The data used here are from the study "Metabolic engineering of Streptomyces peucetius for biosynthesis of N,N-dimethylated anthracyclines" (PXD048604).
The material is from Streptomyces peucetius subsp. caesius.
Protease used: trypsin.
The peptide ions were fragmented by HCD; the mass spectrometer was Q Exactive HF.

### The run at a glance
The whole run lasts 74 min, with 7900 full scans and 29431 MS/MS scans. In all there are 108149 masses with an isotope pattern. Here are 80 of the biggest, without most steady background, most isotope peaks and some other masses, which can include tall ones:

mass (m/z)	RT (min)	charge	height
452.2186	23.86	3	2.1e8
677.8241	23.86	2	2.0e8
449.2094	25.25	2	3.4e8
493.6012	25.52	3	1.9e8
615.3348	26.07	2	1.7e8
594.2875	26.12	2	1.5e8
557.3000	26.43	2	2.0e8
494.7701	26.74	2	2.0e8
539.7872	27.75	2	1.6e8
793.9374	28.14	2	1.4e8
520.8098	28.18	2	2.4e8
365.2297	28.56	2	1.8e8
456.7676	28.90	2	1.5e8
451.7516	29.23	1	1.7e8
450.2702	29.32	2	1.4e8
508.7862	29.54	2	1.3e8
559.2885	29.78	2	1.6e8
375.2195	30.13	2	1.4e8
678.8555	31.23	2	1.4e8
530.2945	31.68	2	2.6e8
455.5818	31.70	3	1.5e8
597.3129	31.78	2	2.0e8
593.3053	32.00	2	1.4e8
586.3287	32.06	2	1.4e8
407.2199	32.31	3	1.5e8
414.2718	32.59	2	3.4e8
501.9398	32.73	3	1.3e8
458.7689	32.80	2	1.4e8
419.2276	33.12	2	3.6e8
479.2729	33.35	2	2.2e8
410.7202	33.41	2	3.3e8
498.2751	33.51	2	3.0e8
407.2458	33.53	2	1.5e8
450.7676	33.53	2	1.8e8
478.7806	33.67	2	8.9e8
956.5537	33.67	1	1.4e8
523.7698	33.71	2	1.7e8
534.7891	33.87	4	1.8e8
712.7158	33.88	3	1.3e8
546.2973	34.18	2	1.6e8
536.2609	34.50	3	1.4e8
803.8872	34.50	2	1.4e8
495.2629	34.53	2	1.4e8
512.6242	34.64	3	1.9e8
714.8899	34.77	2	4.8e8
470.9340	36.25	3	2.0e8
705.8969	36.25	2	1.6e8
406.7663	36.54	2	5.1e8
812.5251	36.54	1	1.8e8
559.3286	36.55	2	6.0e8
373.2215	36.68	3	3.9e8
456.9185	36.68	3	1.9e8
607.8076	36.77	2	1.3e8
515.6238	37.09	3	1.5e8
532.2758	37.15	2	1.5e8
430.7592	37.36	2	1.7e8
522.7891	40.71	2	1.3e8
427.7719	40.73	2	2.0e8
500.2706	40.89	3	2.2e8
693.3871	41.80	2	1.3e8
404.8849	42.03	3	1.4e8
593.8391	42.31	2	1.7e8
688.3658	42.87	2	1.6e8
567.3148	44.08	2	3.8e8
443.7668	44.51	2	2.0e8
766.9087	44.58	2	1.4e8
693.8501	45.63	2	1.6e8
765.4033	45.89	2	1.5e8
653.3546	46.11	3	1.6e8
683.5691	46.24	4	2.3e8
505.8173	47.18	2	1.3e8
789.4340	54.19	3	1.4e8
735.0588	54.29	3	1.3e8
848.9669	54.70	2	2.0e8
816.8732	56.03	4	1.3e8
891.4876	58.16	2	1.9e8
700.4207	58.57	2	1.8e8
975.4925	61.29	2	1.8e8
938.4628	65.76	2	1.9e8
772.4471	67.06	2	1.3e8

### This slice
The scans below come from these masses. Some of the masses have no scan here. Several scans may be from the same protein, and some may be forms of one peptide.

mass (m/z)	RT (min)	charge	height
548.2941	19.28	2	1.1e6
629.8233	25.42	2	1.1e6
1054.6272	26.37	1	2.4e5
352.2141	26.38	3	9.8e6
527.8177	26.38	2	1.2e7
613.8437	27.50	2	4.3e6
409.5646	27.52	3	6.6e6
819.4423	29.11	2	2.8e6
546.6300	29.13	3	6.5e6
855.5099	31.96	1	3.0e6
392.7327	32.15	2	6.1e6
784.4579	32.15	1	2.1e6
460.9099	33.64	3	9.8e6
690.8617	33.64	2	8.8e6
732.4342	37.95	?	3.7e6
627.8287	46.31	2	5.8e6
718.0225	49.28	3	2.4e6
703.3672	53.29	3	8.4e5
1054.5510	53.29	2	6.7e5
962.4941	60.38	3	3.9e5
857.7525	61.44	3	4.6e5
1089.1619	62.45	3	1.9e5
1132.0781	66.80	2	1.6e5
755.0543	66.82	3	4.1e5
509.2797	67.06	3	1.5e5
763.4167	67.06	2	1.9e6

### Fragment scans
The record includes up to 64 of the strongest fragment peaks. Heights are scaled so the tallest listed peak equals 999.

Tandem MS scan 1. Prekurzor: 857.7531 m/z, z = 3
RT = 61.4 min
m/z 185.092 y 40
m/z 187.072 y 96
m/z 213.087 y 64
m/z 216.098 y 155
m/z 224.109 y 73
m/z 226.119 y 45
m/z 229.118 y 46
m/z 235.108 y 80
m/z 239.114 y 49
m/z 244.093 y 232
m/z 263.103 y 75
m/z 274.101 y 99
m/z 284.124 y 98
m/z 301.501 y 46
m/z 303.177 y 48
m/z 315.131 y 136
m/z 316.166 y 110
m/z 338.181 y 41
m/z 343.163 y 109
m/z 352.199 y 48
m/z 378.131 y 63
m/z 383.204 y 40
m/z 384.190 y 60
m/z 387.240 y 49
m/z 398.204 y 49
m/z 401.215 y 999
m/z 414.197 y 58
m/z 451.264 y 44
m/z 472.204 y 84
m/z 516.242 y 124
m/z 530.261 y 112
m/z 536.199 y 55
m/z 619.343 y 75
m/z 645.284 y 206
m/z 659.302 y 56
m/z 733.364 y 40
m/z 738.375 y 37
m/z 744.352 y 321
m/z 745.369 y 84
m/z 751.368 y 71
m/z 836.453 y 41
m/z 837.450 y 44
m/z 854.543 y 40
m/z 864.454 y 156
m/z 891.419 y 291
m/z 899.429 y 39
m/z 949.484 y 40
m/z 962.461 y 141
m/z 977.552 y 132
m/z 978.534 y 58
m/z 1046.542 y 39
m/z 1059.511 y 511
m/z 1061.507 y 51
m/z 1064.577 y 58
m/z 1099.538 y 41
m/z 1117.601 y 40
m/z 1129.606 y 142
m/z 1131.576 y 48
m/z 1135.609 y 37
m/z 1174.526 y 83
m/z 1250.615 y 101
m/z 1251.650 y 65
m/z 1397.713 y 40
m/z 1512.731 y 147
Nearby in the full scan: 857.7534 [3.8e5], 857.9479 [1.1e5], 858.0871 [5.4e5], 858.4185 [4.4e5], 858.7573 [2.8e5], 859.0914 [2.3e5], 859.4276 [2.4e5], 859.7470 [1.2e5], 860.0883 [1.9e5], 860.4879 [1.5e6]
Top candidate: GEQVVTHLLSADFDPAFVEDPER
Confidence: 0.99
Ion assignments: y3 (401.215), y9 (1059.511), y6 (744.352), y7 (891.419), y5 (645.284), b8 (864.454), b14 (1512.731), y8 (962.461), b3 (315.131), b9 (977.552), y4 (516.242), y9++ (530.261), int PAF (316.166), int SAD (274.101), int DPA (284.124), b2 (187.072), y10 (1174.526), int DF-CO (235.108), int DF (263.103), b7 (751.368), int DP (213.087), int DFD (378.131), y3-NH3 (384.190), b4 (414.197), b10 (1064.577), int PAFVED (659.302), int TH (239.114), int THL (352.199), int VE (229.118), int VTHL (451.264), int VTH (338.181), b11-H2O (1117.601), b13 (1397.713), b7-H2O (733.364), int DP-CO (185.092), y3-H2O (383.204), b11 (1135.609)

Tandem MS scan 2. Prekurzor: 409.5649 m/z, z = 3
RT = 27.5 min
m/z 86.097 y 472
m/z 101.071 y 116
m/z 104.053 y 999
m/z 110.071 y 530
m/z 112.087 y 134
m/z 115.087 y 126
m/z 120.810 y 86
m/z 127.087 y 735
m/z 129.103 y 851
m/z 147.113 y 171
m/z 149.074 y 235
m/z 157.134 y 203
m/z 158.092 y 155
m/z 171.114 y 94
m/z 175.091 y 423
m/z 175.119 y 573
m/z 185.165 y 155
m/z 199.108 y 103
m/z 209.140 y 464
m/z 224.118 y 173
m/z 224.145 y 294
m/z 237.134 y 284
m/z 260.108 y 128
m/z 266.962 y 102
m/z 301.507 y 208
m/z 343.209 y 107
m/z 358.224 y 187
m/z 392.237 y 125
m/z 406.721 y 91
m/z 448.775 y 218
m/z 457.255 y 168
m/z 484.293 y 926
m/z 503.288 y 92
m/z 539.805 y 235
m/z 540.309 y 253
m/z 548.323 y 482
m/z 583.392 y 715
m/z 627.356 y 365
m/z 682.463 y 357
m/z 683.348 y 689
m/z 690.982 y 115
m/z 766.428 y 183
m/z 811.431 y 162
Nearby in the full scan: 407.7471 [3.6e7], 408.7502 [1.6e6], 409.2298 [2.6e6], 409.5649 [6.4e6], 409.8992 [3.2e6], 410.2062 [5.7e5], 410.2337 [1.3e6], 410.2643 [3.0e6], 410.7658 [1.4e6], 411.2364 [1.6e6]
Top candidate: MQALRPNIQR
Confidence: 0.99
Ion assignments: immonium M (104.053), y8++ (484.293), y1 (175.119), y9++ (548.323), immonium L/I (86.097), y5 (627.356), y9-NH3++ 13C (540.309), y9-NH3++ (539.805), y7++ (448.775), y6-NH3 (766.428), b7 (811.431), y1-NH3 (158.092), immonium R-NH3 (112.087), b2 (260.108), y6++ (392.237), immonium Q (101.071)

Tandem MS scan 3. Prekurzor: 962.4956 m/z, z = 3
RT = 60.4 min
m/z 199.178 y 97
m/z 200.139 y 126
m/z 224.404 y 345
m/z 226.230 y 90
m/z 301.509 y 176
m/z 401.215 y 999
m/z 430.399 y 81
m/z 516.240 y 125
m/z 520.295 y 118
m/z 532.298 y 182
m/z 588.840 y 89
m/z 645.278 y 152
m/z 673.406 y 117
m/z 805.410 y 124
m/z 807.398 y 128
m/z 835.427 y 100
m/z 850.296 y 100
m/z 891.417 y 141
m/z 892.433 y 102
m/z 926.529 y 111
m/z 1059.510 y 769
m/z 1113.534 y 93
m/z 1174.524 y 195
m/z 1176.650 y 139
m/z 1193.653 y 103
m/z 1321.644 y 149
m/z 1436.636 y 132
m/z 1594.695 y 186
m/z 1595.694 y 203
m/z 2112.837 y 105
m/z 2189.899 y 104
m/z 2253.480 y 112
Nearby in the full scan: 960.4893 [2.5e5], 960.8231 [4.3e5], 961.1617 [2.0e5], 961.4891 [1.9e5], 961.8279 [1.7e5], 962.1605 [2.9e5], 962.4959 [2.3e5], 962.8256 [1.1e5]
Top candidate: IAKGEQVVTHLLSADFDPAFVEDPER selected as M+2
Confidence: 0.90
Ion assignments: y3 (401.215), y9 (1059.510), y14 13C (1595.694), y10 (1174.524), y14 (1594.695), b10++ (532.298), y5 (645.278), y7 (891.417), y12 (1436.636), int AK (200.139), y4 (516.240), b9 (926.529), b11++ (588.840)

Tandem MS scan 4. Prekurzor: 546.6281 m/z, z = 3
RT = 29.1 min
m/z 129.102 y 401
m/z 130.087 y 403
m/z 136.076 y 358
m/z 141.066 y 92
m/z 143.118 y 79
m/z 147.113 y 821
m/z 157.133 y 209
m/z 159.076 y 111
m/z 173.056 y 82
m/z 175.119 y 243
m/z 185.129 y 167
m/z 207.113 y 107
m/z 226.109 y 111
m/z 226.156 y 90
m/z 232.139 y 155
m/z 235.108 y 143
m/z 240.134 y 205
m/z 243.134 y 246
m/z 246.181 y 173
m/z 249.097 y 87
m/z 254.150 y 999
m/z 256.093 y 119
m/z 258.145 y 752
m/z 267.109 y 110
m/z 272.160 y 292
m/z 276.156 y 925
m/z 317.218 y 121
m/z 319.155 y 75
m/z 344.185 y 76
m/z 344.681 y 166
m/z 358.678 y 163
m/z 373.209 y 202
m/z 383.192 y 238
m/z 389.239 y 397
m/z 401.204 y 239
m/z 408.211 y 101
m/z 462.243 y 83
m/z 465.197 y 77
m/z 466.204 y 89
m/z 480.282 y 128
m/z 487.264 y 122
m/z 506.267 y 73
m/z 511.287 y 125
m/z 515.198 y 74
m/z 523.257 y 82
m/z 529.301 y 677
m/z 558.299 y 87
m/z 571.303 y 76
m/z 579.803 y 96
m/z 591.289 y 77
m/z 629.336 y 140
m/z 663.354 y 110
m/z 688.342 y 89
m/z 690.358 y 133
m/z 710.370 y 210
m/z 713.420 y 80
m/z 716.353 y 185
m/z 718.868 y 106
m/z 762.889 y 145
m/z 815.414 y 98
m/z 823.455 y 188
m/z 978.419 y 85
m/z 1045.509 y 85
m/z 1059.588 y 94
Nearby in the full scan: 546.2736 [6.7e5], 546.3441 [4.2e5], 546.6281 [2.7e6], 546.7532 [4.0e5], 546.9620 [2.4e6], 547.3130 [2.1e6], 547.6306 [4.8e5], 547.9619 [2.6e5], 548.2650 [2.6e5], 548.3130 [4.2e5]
Top candidate: IAQHEHVLTEYAVK
Confidence: 0.99
Ion assignments: y1 (147.113), y1-NH3 (130.087), y1-H2O (129.102), immonium Y (136.076), y6 (710.370), a2 (157.133), y7 (823.455), b6 (716.353), y2 (246.181), b2 (185.129), b6++ (358.678), y13++ (762.889), y4 (480.282), y3 (317.218), y11++ (663.354), y12-NH3++ (718.868), b7++ (408.211), b7 (815.414), b10++ (579.803), y9 (1059.588), int AQHE (466.204), b12-NH3++ (688.342), int TEYA (465.197), b9-H2O++ (506.267)

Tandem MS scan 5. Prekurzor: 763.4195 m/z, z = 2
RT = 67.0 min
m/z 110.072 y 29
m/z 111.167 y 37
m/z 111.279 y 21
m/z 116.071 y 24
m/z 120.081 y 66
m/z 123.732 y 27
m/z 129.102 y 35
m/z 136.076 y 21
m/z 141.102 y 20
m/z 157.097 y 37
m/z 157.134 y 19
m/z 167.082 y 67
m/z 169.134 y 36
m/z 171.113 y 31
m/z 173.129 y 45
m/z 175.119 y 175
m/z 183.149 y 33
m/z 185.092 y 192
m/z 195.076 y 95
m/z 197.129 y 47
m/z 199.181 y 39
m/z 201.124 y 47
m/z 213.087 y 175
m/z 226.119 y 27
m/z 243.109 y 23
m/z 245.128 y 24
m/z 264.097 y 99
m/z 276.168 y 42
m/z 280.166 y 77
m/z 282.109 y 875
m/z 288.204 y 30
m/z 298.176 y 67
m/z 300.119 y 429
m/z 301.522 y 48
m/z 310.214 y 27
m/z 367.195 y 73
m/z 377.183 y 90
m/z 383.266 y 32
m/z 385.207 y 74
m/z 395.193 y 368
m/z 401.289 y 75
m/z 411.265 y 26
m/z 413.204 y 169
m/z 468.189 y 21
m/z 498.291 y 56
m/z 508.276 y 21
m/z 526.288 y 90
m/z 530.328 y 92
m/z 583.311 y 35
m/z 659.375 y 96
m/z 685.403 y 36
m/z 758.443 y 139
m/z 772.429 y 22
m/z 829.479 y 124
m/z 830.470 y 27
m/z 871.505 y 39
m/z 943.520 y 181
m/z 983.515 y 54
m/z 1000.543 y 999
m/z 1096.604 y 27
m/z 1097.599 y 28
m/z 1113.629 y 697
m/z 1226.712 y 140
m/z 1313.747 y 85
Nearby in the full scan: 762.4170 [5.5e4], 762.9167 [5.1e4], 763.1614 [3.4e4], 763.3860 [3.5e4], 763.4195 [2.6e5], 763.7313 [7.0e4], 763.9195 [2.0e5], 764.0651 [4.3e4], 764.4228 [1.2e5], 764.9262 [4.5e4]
Top candidate: DPSLIGNAVEELLR
Confidence: 0.99
Ion assignments: y9 (1000.543), b3-H2O (282.109), y10 (1113.629), b3 (300.119), b4-H2O (395.193), a2 (185.092), y8 (943.520), b2 (213.087), y1 (175.119), b4 (413.204), y11 (1226.712), y6 (758.443), y7 (829.479), y5 (659.375), b2-H2O (195.076), y4 (530.328), b5 (526.288), y12 (1313.747), int PSL-H2O (280.166), y3 (401.289), a4 (385.207), int PSL (298.176), a5 (498.291), y9-NH3 (983.515), int SL (201.124), int SL-CO (173.129), b6 (583.311), int IG (171.113), y2 (288.204), y10-NH3 13C (1097.599), y10-NH3 (1096.604), int GNA (243.109), b5-H2O (508.276)

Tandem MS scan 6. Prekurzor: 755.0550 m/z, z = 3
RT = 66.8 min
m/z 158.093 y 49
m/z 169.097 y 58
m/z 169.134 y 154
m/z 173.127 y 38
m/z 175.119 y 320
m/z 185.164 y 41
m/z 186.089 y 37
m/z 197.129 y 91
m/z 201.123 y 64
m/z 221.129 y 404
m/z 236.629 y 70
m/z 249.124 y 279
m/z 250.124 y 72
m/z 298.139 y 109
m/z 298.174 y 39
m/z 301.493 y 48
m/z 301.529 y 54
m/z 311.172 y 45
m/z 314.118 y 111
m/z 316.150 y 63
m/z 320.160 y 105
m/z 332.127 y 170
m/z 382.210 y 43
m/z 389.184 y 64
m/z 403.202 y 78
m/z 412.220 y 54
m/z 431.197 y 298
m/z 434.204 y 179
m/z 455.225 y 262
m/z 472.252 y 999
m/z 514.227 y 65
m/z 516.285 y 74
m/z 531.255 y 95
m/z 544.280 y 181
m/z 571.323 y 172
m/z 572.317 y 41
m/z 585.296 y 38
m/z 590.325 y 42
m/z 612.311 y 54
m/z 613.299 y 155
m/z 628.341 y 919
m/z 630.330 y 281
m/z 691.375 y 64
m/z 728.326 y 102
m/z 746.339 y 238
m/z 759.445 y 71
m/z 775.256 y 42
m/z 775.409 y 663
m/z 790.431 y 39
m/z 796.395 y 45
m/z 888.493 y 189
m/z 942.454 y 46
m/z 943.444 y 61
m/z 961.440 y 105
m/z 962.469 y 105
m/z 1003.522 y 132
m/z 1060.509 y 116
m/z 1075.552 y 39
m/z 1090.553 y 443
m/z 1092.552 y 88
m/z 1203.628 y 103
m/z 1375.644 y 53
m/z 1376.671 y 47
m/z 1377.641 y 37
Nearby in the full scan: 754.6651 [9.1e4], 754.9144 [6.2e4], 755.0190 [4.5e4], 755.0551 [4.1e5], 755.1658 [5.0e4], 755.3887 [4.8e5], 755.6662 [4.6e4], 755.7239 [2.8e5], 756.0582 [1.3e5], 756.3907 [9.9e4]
Top candidate: TFANPVPSM(ox)VISDLFGVPAER
Confidence: 0.99
Ion assignments: y4 (472.252), y6 (628.341), y7 (775.409), y10 (1090.553), a2 (221.129), y1 (175.119), int VPSM(ox) (431.197), b6 (630.330), b2 (249.124), y4-NH3 (455.225), y8 (888.493), int PSM(ox)VI (544.280), b4 (434.204), y5 (571.323), int PSM(ox) (332.127), b6-NH3 (613.299), int PV-CO (169.134), y9 (1003.522), b10 (1060.509), int PSM(ox)-H2O (314.118), int PAE (298.139), b3 (320.160), b9 (961.440), y11 (1203.628), b5 (531.255), int PV (197.129), y4++ (236.629), b5-NH3 (514.227), int IS (201.123), int ISD (316.150), b9-H2O (943.444), int PA (169.097), b6-H2O (612.311), b13 (1375.644), y1-NH3 (158.093), int NPV (311.172), b8-H2O (796.395), int ANPV (382.210), int IS-CO (173.127), int AN (186.089)

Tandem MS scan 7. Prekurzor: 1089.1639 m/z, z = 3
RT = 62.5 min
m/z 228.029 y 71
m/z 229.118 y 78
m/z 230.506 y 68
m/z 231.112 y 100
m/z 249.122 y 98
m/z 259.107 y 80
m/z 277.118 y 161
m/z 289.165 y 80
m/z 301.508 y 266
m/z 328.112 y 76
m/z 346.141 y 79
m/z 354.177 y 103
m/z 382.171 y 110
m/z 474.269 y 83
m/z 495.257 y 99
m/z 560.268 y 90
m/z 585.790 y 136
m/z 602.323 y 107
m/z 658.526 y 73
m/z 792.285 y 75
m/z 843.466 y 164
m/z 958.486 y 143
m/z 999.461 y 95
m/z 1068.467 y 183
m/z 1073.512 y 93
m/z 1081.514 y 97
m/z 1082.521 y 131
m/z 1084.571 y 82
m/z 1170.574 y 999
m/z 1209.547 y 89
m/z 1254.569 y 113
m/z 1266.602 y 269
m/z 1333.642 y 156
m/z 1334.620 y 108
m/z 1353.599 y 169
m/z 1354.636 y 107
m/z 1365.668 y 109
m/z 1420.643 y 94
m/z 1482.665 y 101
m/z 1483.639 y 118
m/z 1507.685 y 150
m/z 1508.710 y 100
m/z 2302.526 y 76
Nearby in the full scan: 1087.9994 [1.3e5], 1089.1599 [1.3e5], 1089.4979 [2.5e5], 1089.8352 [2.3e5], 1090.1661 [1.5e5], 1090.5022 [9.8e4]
Top candidate: LGFEHPSDGQWVEFESSYPDDLQQALDR
Confidence: 0.90
Ion assignments: y10 (1170.574), b10 (1068.467), b12 (1353.599), y7 (843.466), int FE (277.118), y11 (1333.642), y13 (1507.685), y8 (958.486), y10++ (585.790), b11 (1254.569), y5 (602.323), b13 (1482.665), int FE-CO (249.122), y12 (1420.643), y9 (1073.512), y4 (474.269), int FE-H2O (259.107), int VE (229.118), int PDD (328.112)

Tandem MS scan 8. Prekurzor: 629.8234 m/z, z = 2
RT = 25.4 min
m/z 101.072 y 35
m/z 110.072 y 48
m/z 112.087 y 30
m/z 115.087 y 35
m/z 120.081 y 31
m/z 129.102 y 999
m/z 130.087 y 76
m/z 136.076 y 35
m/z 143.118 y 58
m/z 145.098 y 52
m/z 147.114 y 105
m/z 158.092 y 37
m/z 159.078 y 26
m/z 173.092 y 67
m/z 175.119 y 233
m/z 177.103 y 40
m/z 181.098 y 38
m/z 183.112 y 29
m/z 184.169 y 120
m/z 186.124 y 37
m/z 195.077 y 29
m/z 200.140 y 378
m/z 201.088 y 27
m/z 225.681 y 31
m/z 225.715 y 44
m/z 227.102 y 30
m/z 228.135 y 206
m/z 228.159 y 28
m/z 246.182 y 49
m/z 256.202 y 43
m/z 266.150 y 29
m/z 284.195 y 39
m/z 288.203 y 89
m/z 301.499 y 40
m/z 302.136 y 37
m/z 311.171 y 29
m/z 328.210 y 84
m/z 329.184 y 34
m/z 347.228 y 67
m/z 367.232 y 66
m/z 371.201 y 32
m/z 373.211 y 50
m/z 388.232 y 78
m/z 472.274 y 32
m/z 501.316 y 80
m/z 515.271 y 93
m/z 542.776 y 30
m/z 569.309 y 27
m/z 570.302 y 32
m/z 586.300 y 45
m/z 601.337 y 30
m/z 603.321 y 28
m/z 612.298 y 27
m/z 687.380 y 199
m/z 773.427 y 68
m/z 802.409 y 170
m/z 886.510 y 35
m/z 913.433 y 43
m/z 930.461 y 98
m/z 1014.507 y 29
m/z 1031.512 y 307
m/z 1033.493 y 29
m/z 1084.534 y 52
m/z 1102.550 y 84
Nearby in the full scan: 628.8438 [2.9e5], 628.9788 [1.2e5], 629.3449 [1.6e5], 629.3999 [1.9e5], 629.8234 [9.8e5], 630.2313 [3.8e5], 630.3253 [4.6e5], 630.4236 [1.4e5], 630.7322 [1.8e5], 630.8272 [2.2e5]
Top candidate: (cam)-VATQDGEIGGVR
Confidence: 0.85
Ion assignments: a1 (129.102), a2 (200.140), y10 (1031.512), y1 (175.119), b2 (228.135), y7 (687.380), y8 (802.409), y9 (930.461), y11 (1102.550), y5 (501.316), y4 (388.232), int AT (173.092), int AT-CO (145.098), b11 (1084.534), y9-NH3 (913.433), y1-NH3 (158.092), immonium Q (101.072), b3 (329.184), y4-NH3 (371.201), immonium R-NH3 (112.087), y11-H2O++ (542.776), b3-H2O (311.171)

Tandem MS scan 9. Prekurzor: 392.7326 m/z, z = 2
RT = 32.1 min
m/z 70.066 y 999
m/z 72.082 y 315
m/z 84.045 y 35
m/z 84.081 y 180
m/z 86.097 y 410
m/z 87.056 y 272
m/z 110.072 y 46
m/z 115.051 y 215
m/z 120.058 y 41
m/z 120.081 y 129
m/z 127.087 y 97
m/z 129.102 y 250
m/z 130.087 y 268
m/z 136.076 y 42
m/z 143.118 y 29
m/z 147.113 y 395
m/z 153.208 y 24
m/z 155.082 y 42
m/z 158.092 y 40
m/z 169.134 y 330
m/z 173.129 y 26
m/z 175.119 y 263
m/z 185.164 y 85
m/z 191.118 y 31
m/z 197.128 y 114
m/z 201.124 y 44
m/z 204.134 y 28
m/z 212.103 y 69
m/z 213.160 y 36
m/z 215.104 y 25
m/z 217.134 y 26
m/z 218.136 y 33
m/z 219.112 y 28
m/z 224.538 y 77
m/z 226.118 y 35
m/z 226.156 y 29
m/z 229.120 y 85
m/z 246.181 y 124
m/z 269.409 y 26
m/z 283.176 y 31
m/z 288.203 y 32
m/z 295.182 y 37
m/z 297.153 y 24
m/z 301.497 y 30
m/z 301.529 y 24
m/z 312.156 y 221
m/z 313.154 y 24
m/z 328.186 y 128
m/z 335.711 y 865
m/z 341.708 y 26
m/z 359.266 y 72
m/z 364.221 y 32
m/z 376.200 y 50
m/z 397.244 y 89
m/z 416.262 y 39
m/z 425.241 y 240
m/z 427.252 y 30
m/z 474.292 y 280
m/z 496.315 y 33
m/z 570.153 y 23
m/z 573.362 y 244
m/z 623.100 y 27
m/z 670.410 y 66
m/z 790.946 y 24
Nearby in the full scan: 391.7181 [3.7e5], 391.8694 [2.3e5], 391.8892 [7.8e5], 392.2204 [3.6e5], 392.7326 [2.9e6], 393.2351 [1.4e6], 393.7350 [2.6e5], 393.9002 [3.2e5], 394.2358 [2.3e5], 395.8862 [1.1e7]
Top candidate: GGPVDLVK
Confidence: 0.99
Ion assignments: immonium P (70.066), y6++ (335.711), immonium L/I (86.097), y1 (147.113), int PV-CO (169.134), immonium V (72.082), y4 (474.292), a2 (87.056), y1-NH3 (130.087), y1-H2O (129.102), y5 (573.362), int PVDL (425.241), int PVD (312.156), b2 (115.051), immonium K-NH3 (84.081), int VDL (328.186), y2 (246.181), int PV (197.128), int GP-CO (127.087), int LV-CO (185.164), int DL (229.120), y3 (359.266), b3 (212.103), y6 (670.410), int DL-CO (201.124), int GP (155.082), int LV (213.160), y7++ (364.221), int VDLV (427.252), int VD (215.104)

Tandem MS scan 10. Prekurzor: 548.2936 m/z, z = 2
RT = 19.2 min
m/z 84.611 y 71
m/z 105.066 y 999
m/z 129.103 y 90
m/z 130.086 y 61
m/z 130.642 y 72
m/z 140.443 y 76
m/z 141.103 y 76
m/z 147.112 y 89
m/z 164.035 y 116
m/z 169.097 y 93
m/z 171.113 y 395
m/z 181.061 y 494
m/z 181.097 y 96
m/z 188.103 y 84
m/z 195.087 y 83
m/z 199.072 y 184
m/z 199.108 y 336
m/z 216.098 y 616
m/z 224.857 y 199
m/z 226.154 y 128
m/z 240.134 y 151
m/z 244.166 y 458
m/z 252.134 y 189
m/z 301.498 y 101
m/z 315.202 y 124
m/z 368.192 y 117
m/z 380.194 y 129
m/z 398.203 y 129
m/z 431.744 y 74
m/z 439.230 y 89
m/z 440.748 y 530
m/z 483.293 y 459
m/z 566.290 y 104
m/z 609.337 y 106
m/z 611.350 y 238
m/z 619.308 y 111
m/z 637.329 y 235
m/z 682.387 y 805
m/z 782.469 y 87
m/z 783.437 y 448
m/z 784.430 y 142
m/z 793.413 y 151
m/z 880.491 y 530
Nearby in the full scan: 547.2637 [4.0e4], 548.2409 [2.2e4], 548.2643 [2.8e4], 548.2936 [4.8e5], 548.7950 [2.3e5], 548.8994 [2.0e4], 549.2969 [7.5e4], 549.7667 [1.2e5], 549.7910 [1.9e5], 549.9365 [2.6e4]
Top candidate: SQPTAGAPAAPK
Confidence: 0.99
Ion assignments: y8 (682.387), b2 (216.098), y10++ (440.748), y10 (880.491), y5 (483.293), y2 (244.166), y9 (783.437), int PT-CO (171.113), int PT (199.108), y7 (611.350), b2-NH3 (199.072), int APA (240.134), int QPTA (398.203), y2-H2O (226.154), y3 (315.202), int PT-H2O (181.097), int AP (169.097), y1-H2O (129.103), y1 (147.112), a2 (188.103), int AP-CO (141.103), y10-H2O++ (431.744), y1-NH3 (130.086)

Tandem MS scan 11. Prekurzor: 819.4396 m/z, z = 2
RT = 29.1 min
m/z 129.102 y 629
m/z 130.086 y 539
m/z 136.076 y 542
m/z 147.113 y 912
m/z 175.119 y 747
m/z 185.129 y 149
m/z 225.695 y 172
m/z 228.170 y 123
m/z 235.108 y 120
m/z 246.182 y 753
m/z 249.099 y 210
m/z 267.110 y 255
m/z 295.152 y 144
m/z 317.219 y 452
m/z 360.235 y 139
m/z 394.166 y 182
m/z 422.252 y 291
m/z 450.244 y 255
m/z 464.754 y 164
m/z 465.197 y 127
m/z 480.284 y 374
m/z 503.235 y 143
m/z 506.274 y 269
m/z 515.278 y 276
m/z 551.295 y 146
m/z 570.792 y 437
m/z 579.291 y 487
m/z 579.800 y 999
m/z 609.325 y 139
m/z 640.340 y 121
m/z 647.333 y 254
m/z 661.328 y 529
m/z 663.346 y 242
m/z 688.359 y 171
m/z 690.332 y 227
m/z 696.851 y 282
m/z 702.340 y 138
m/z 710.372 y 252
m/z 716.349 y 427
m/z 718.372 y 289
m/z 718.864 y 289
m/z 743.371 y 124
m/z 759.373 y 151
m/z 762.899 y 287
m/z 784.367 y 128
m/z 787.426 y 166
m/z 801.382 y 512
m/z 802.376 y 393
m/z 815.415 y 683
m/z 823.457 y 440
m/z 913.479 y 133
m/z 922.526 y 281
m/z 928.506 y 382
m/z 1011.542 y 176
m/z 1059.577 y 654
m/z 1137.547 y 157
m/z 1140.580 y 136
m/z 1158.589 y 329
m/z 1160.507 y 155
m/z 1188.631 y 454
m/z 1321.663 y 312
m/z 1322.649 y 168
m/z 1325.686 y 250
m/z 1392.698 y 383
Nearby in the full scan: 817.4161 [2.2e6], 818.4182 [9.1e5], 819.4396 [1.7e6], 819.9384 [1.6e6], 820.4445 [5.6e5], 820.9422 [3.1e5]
The same neutral mass as scan 4, in a different charge state and at about the same time. Recurring here: scan 4's y2, y3, y4, y6, y7, y9, y11++ and y13++.
Top candidate: IAQHEHVLTEYAVK
Confidence: 0.99
Ion assignments: b10++ (579.800), y1 (147.113), y2 (246.182), b7 (815.415), y9 (1059.577), y1-H2O (129.102), immonium Y (136.076), y1-NH3 (130.086), b11++ (661.328), b5 (579.291), y10 (1188.631), y3 (317.219), y7 (823.457), b10-H2O++ (570.792), b6 (716.349), b12 (1392.698), b8 (928.506), y4 (480.284), b10 (1158.589), b11 (1321.663), a4 (422.252), y12-H2O++ (718.372), y12-NH3++ (718.864), y13++ (762.899), b12++ (696.851), y8 (922.526), b9++ (515.278), b9-H2O++ (506.274), b4 (450.244), int HE (267.110), y6 (710.372), y11 (1325.686), y11++ (663.346), int HE-H2O (249.099), b9-H2O (1011.542), a7 (787.426), b8++ (464.754), b2 (185.129), a5 (551.295), int HEHV (503.235), y5 (609.325), b10-H2O (1140.580), int TEYA (465.197), y2-H2O (228.170), int YA (235.108)

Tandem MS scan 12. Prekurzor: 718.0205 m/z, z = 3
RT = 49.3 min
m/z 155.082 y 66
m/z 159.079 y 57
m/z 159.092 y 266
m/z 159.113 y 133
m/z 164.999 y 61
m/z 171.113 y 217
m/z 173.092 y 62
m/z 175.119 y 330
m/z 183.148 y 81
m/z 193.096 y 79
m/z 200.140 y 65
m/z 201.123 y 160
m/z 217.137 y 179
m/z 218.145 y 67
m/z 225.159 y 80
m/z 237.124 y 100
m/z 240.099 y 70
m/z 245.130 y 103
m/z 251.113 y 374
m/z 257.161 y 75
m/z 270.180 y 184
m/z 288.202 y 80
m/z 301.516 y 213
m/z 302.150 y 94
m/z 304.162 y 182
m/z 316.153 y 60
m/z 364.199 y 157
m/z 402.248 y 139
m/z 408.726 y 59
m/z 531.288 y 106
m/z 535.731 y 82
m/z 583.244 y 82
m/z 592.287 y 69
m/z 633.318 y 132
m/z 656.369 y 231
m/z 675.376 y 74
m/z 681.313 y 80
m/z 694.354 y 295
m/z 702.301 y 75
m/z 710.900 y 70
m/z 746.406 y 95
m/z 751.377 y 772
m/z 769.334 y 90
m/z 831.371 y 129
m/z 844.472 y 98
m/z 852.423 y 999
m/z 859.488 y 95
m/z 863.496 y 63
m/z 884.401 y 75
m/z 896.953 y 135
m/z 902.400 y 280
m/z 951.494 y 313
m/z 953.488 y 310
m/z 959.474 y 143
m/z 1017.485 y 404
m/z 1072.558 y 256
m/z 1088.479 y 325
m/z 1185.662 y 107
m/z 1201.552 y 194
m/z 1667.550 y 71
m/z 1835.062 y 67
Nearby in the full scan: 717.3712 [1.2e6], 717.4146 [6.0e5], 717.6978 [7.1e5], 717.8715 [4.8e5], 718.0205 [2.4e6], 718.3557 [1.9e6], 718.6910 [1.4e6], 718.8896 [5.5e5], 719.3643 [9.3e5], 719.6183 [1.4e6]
Top candidate: ATFTSGHEAWLVTGYEQVR
Confidence: 0.99
Ion assignments: y7 (852.423), y6 (751.377), y1 (175.119), b10 (1088.479), y8 (951.494), y5 (694.354), b9 (902.400), immonium W (159.092), b11 (1201.552), int VT (201.123), y3 (402.248), b8 (831.371), y4 (531.288), b3-H2O (302.150), b10-H2O++ (535.731), b9-H2O (884.401), y2-NH3 (257.161), b11-H2O++ (592.287), b2-H2O (155.082), b2 (173.092), int TG (159.079)

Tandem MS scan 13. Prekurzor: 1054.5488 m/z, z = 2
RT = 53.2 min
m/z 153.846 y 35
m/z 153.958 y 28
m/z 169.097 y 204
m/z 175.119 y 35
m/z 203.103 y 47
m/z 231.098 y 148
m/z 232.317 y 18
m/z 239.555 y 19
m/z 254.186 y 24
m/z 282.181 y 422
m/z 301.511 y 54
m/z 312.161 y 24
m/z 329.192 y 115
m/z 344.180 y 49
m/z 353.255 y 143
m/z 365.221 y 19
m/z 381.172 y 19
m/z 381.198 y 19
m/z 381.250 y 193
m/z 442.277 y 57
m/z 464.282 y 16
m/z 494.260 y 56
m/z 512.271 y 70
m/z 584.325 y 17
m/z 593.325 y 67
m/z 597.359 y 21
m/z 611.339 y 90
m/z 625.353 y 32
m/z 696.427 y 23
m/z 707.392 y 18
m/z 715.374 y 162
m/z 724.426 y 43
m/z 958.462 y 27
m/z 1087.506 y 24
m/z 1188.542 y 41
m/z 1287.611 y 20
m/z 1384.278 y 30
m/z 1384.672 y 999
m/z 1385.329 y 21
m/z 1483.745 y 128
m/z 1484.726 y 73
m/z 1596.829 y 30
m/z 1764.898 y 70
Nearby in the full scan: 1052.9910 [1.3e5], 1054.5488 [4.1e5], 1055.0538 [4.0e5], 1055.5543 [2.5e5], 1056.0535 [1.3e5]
Top candidate: TEIPALVPVTEQDGSELPGR
Confidence: 0.99
Ion assignments: y13 (1384.672), int IPA (282.181), int PA (169.097), int PALV (381.250), y7 (715.374), b2 (231.098), y14 (1483.745), y3 (329.192), b5 (512.271), y17 (1764.898), y4 (442.277), b5-H2O (494.260), b3 (344.180), a2 (203.103), b7 (724.426), y11 (1188.542), y1 (175.119), b6 (625.353), y15 (1596.829), y9 (958.462), y10 (1087.506), y3-NH3 (312.161), a7 (696.427), a6 (597.359), y12 (1287.611)

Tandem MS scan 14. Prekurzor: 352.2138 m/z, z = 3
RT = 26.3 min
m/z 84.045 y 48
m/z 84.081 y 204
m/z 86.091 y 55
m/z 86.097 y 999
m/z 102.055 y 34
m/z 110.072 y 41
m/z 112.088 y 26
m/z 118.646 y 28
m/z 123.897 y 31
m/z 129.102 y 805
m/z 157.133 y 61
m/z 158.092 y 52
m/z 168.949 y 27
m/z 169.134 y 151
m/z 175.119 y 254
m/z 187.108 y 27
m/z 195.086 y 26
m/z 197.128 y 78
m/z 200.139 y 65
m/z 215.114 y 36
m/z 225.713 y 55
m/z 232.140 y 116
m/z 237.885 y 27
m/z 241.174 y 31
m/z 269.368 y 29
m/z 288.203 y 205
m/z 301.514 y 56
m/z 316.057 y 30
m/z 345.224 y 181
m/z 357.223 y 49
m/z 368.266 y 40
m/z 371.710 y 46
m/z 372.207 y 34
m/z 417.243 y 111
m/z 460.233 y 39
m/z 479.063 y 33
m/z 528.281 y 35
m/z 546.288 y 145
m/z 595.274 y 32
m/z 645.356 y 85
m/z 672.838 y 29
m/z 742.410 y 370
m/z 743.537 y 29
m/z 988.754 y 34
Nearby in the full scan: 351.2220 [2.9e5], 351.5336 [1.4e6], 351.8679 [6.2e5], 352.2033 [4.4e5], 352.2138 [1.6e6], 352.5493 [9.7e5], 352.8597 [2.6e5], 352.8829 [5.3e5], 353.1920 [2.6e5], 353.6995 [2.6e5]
Top candidate: LAKPVEELR
Confidence: 0.99
Ion assignments: immonium L/I (86.097), y6 (742.410), y1 (175.119), y2 (288.203), immonium K-NH3 (84.081), y4 (546.288), y3 (417.243), y5 (645.356), b4-NH3++ (197.128), int AK (200.139), a2 (157.133), y1-NH3 (158.092), immonium E-H2O (84.045), y6++ (371.710), y4-H2O (528.281), immonium E (102.055), immonium R-NH3 (112.088)

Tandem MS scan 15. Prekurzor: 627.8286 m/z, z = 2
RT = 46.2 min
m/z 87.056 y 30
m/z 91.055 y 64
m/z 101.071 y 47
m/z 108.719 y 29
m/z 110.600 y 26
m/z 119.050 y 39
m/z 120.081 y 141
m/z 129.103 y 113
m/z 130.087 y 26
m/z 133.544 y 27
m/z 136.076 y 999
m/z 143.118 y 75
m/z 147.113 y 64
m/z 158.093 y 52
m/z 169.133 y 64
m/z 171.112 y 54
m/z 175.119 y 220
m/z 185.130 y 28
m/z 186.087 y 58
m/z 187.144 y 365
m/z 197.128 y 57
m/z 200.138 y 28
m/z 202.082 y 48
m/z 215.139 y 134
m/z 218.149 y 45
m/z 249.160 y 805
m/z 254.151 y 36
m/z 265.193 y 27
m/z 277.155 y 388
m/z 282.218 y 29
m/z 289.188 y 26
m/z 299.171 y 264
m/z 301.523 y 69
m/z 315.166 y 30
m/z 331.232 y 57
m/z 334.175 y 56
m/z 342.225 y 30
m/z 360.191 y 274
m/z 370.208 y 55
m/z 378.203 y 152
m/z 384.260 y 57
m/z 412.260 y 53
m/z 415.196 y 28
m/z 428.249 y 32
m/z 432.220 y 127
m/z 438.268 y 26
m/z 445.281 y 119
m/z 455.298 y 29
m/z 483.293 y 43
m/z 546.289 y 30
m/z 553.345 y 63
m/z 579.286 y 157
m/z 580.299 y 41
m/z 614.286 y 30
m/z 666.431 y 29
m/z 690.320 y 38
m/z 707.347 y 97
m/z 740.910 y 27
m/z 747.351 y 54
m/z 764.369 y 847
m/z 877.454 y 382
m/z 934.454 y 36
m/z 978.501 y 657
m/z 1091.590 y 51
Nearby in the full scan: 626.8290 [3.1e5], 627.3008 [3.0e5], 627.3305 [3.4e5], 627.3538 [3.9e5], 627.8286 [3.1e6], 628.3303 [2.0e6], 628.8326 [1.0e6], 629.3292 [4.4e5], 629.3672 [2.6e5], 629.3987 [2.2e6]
Top candidate: YLTIGQFGAER
Confidence: 0.99
Ion assignments: immonium Y (136.076), y7 (764.369), a2 (249.160), y9 (978.501), b2 (277.155), y8 (877.454), int LT-CO (187.144), b3-H2O (360.191), int IGQ (299.171), y1 (175.119), y5 (579.286), b3 (378.203), immonium F (120.081), int LT (215.139), y4 (432.220), y6 (707.347), int IG-CO (143.118), int GQ (186.087), int LT-H2O (197.128), int IG (171.112), y1-NH3 (158.093), y10 (1091.590), immonium Q (101.071), y6-NH3 (690.320), y4-NH3 (415.196)

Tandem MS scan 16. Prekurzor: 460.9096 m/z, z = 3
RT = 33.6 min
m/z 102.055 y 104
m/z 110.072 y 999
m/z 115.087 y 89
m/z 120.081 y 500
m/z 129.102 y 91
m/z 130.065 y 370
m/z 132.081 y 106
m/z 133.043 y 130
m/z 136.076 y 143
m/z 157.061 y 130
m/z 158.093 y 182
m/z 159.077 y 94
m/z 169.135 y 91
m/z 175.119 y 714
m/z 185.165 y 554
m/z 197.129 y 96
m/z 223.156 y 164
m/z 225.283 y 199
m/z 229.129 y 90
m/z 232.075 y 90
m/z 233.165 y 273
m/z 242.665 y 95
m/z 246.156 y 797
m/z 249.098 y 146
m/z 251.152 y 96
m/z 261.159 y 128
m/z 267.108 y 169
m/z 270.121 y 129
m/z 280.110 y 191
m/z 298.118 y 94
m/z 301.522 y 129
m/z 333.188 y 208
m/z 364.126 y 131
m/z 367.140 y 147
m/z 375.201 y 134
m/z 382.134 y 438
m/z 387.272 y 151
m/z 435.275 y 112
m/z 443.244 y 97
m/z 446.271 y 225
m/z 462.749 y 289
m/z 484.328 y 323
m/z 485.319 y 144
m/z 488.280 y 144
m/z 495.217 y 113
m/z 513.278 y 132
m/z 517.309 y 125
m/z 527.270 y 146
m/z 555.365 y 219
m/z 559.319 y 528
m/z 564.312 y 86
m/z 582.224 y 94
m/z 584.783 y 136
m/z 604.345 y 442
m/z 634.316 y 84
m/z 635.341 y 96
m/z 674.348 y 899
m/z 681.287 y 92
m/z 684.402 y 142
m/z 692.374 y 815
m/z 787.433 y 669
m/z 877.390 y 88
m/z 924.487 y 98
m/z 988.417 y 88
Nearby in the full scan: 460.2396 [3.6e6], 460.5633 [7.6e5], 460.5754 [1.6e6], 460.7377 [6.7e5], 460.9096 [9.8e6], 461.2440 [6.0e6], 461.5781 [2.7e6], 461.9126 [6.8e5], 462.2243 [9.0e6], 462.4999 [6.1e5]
Top candidate: IVDEHLDAIEAR
Confidence: 0.99
Ion assignments: immonium H (110.072), y6 (674.348), y2 (246.156), y1 (175.119), y7 (787.433), a2 (185.165), y5 (559.319), int DEH (382.134), y8++ (462.749), y1-NH3 (158.093), int EH (267.108), int HL-CO (223.156), int EH-H2O (249.098), y9++ (527.270), y4 (488.280), y10++ (584.783), y3 (375.201), int DEH-H2O (364.126), int DEHL (495.217), immonium E (102.055), y8 (924.487), int HL (251.152), y2-NH3 (229.129), y11++ (634.316)

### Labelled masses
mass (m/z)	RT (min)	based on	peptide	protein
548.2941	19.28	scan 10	SQPTAGAPAAPK	Putative cytochrome P450 (Q70AS3)
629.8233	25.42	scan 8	(cam)-VATQDGEIGGVR	Putative cytochrome P450 (Q70AS3)
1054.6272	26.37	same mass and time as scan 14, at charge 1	LAKPVEELR	Putative cytochrome P450 (Q70AS3)
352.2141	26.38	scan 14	LAKPVEELR	Putative cytochrome P450 (Q70AS3)
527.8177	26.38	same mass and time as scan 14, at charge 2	LAKPVEELR	Putative cytochrome P450 (Q70AS3)
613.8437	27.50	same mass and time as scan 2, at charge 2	MQALRPNIQR	Putative cytochrome P450 (Q70AS3)
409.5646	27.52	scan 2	MQALRPNIQR	Putative cytochrome P450 (Q70AS3)
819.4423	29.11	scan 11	IAQHEHVLTEYAVK	-
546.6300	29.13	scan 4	IAQHEHVLTEYAVK	-
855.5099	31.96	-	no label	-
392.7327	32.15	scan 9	GGPVDLVK	Putative cytochrome P450 (Q70AS3)
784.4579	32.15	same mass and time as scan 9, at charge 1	GGPVDLVK	Putative cytochrome P450 (Q70AS3)
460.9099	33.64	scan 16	IVDEHLDAIEAR	Putative cytochrome P450 (Q70AS3)
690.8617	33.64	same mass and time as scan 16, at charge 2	IVDEHLDAIEAR	Putative cytochrome P450 (Q70AS3)
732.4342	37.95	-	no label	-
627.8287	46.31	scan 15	YLTIGQFGAER	Putative cytochrome P450 (Q70AS3)
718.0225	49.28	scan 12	ATFTSGHEAWLVTGYEQVR	Putative cytochrome P450 (Q70AS3)
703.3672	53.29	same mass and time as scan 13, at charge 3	TEIPALVPVTEQDGSELPGR	ABC transporter ATP-binding protein (A0ABY6IB22)
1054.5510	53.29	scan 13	TEIPALVPVTEQDGSELPGR	ABC transporter ATP-binding protein (A0ABY6IB22)
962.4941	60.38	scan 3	IAKGEQVVTHLLSADFDPAFVEDPER selected as M+2	Putative cytochrome P450 (Q70AS3)
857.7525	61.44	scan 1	GEQVVTHLLSADFDPAFVEDPER	Putative cytochrome P450 (Q70AS3)
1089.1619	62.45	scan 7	LGFEHPSDGQWVEFESSYPDDLQQALDR	-
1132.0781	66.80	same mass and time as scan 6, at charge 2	TFANPVPSM(ox)VISDLFGVPAER	Putative cytochrome P450 (Q70AS3)
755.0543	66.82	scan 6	TFANPVPSM(ox)VISDLFGVPAER	Putative cytochrome P450 (Q70AS3)
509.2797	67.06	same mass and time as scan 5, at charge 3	DPSLIGNAVEELLR	Putative cytochrome P450 (Q70AS3)
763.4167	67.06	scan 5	DPSLIGNAVEELLR	Putative cytochrome P450 (Q70AS3)

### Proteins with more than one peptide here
- Scans 1, 2, 3, 5, 6, 8, 9, 10, 12, 14, 15 and 16: 12 peptides of Putative cytochrome P450 (cyp7863, Q70AS3). These scans cover residues 2-13, 37-55, 111-161, 266-328 and 374-382 of its 399 residues.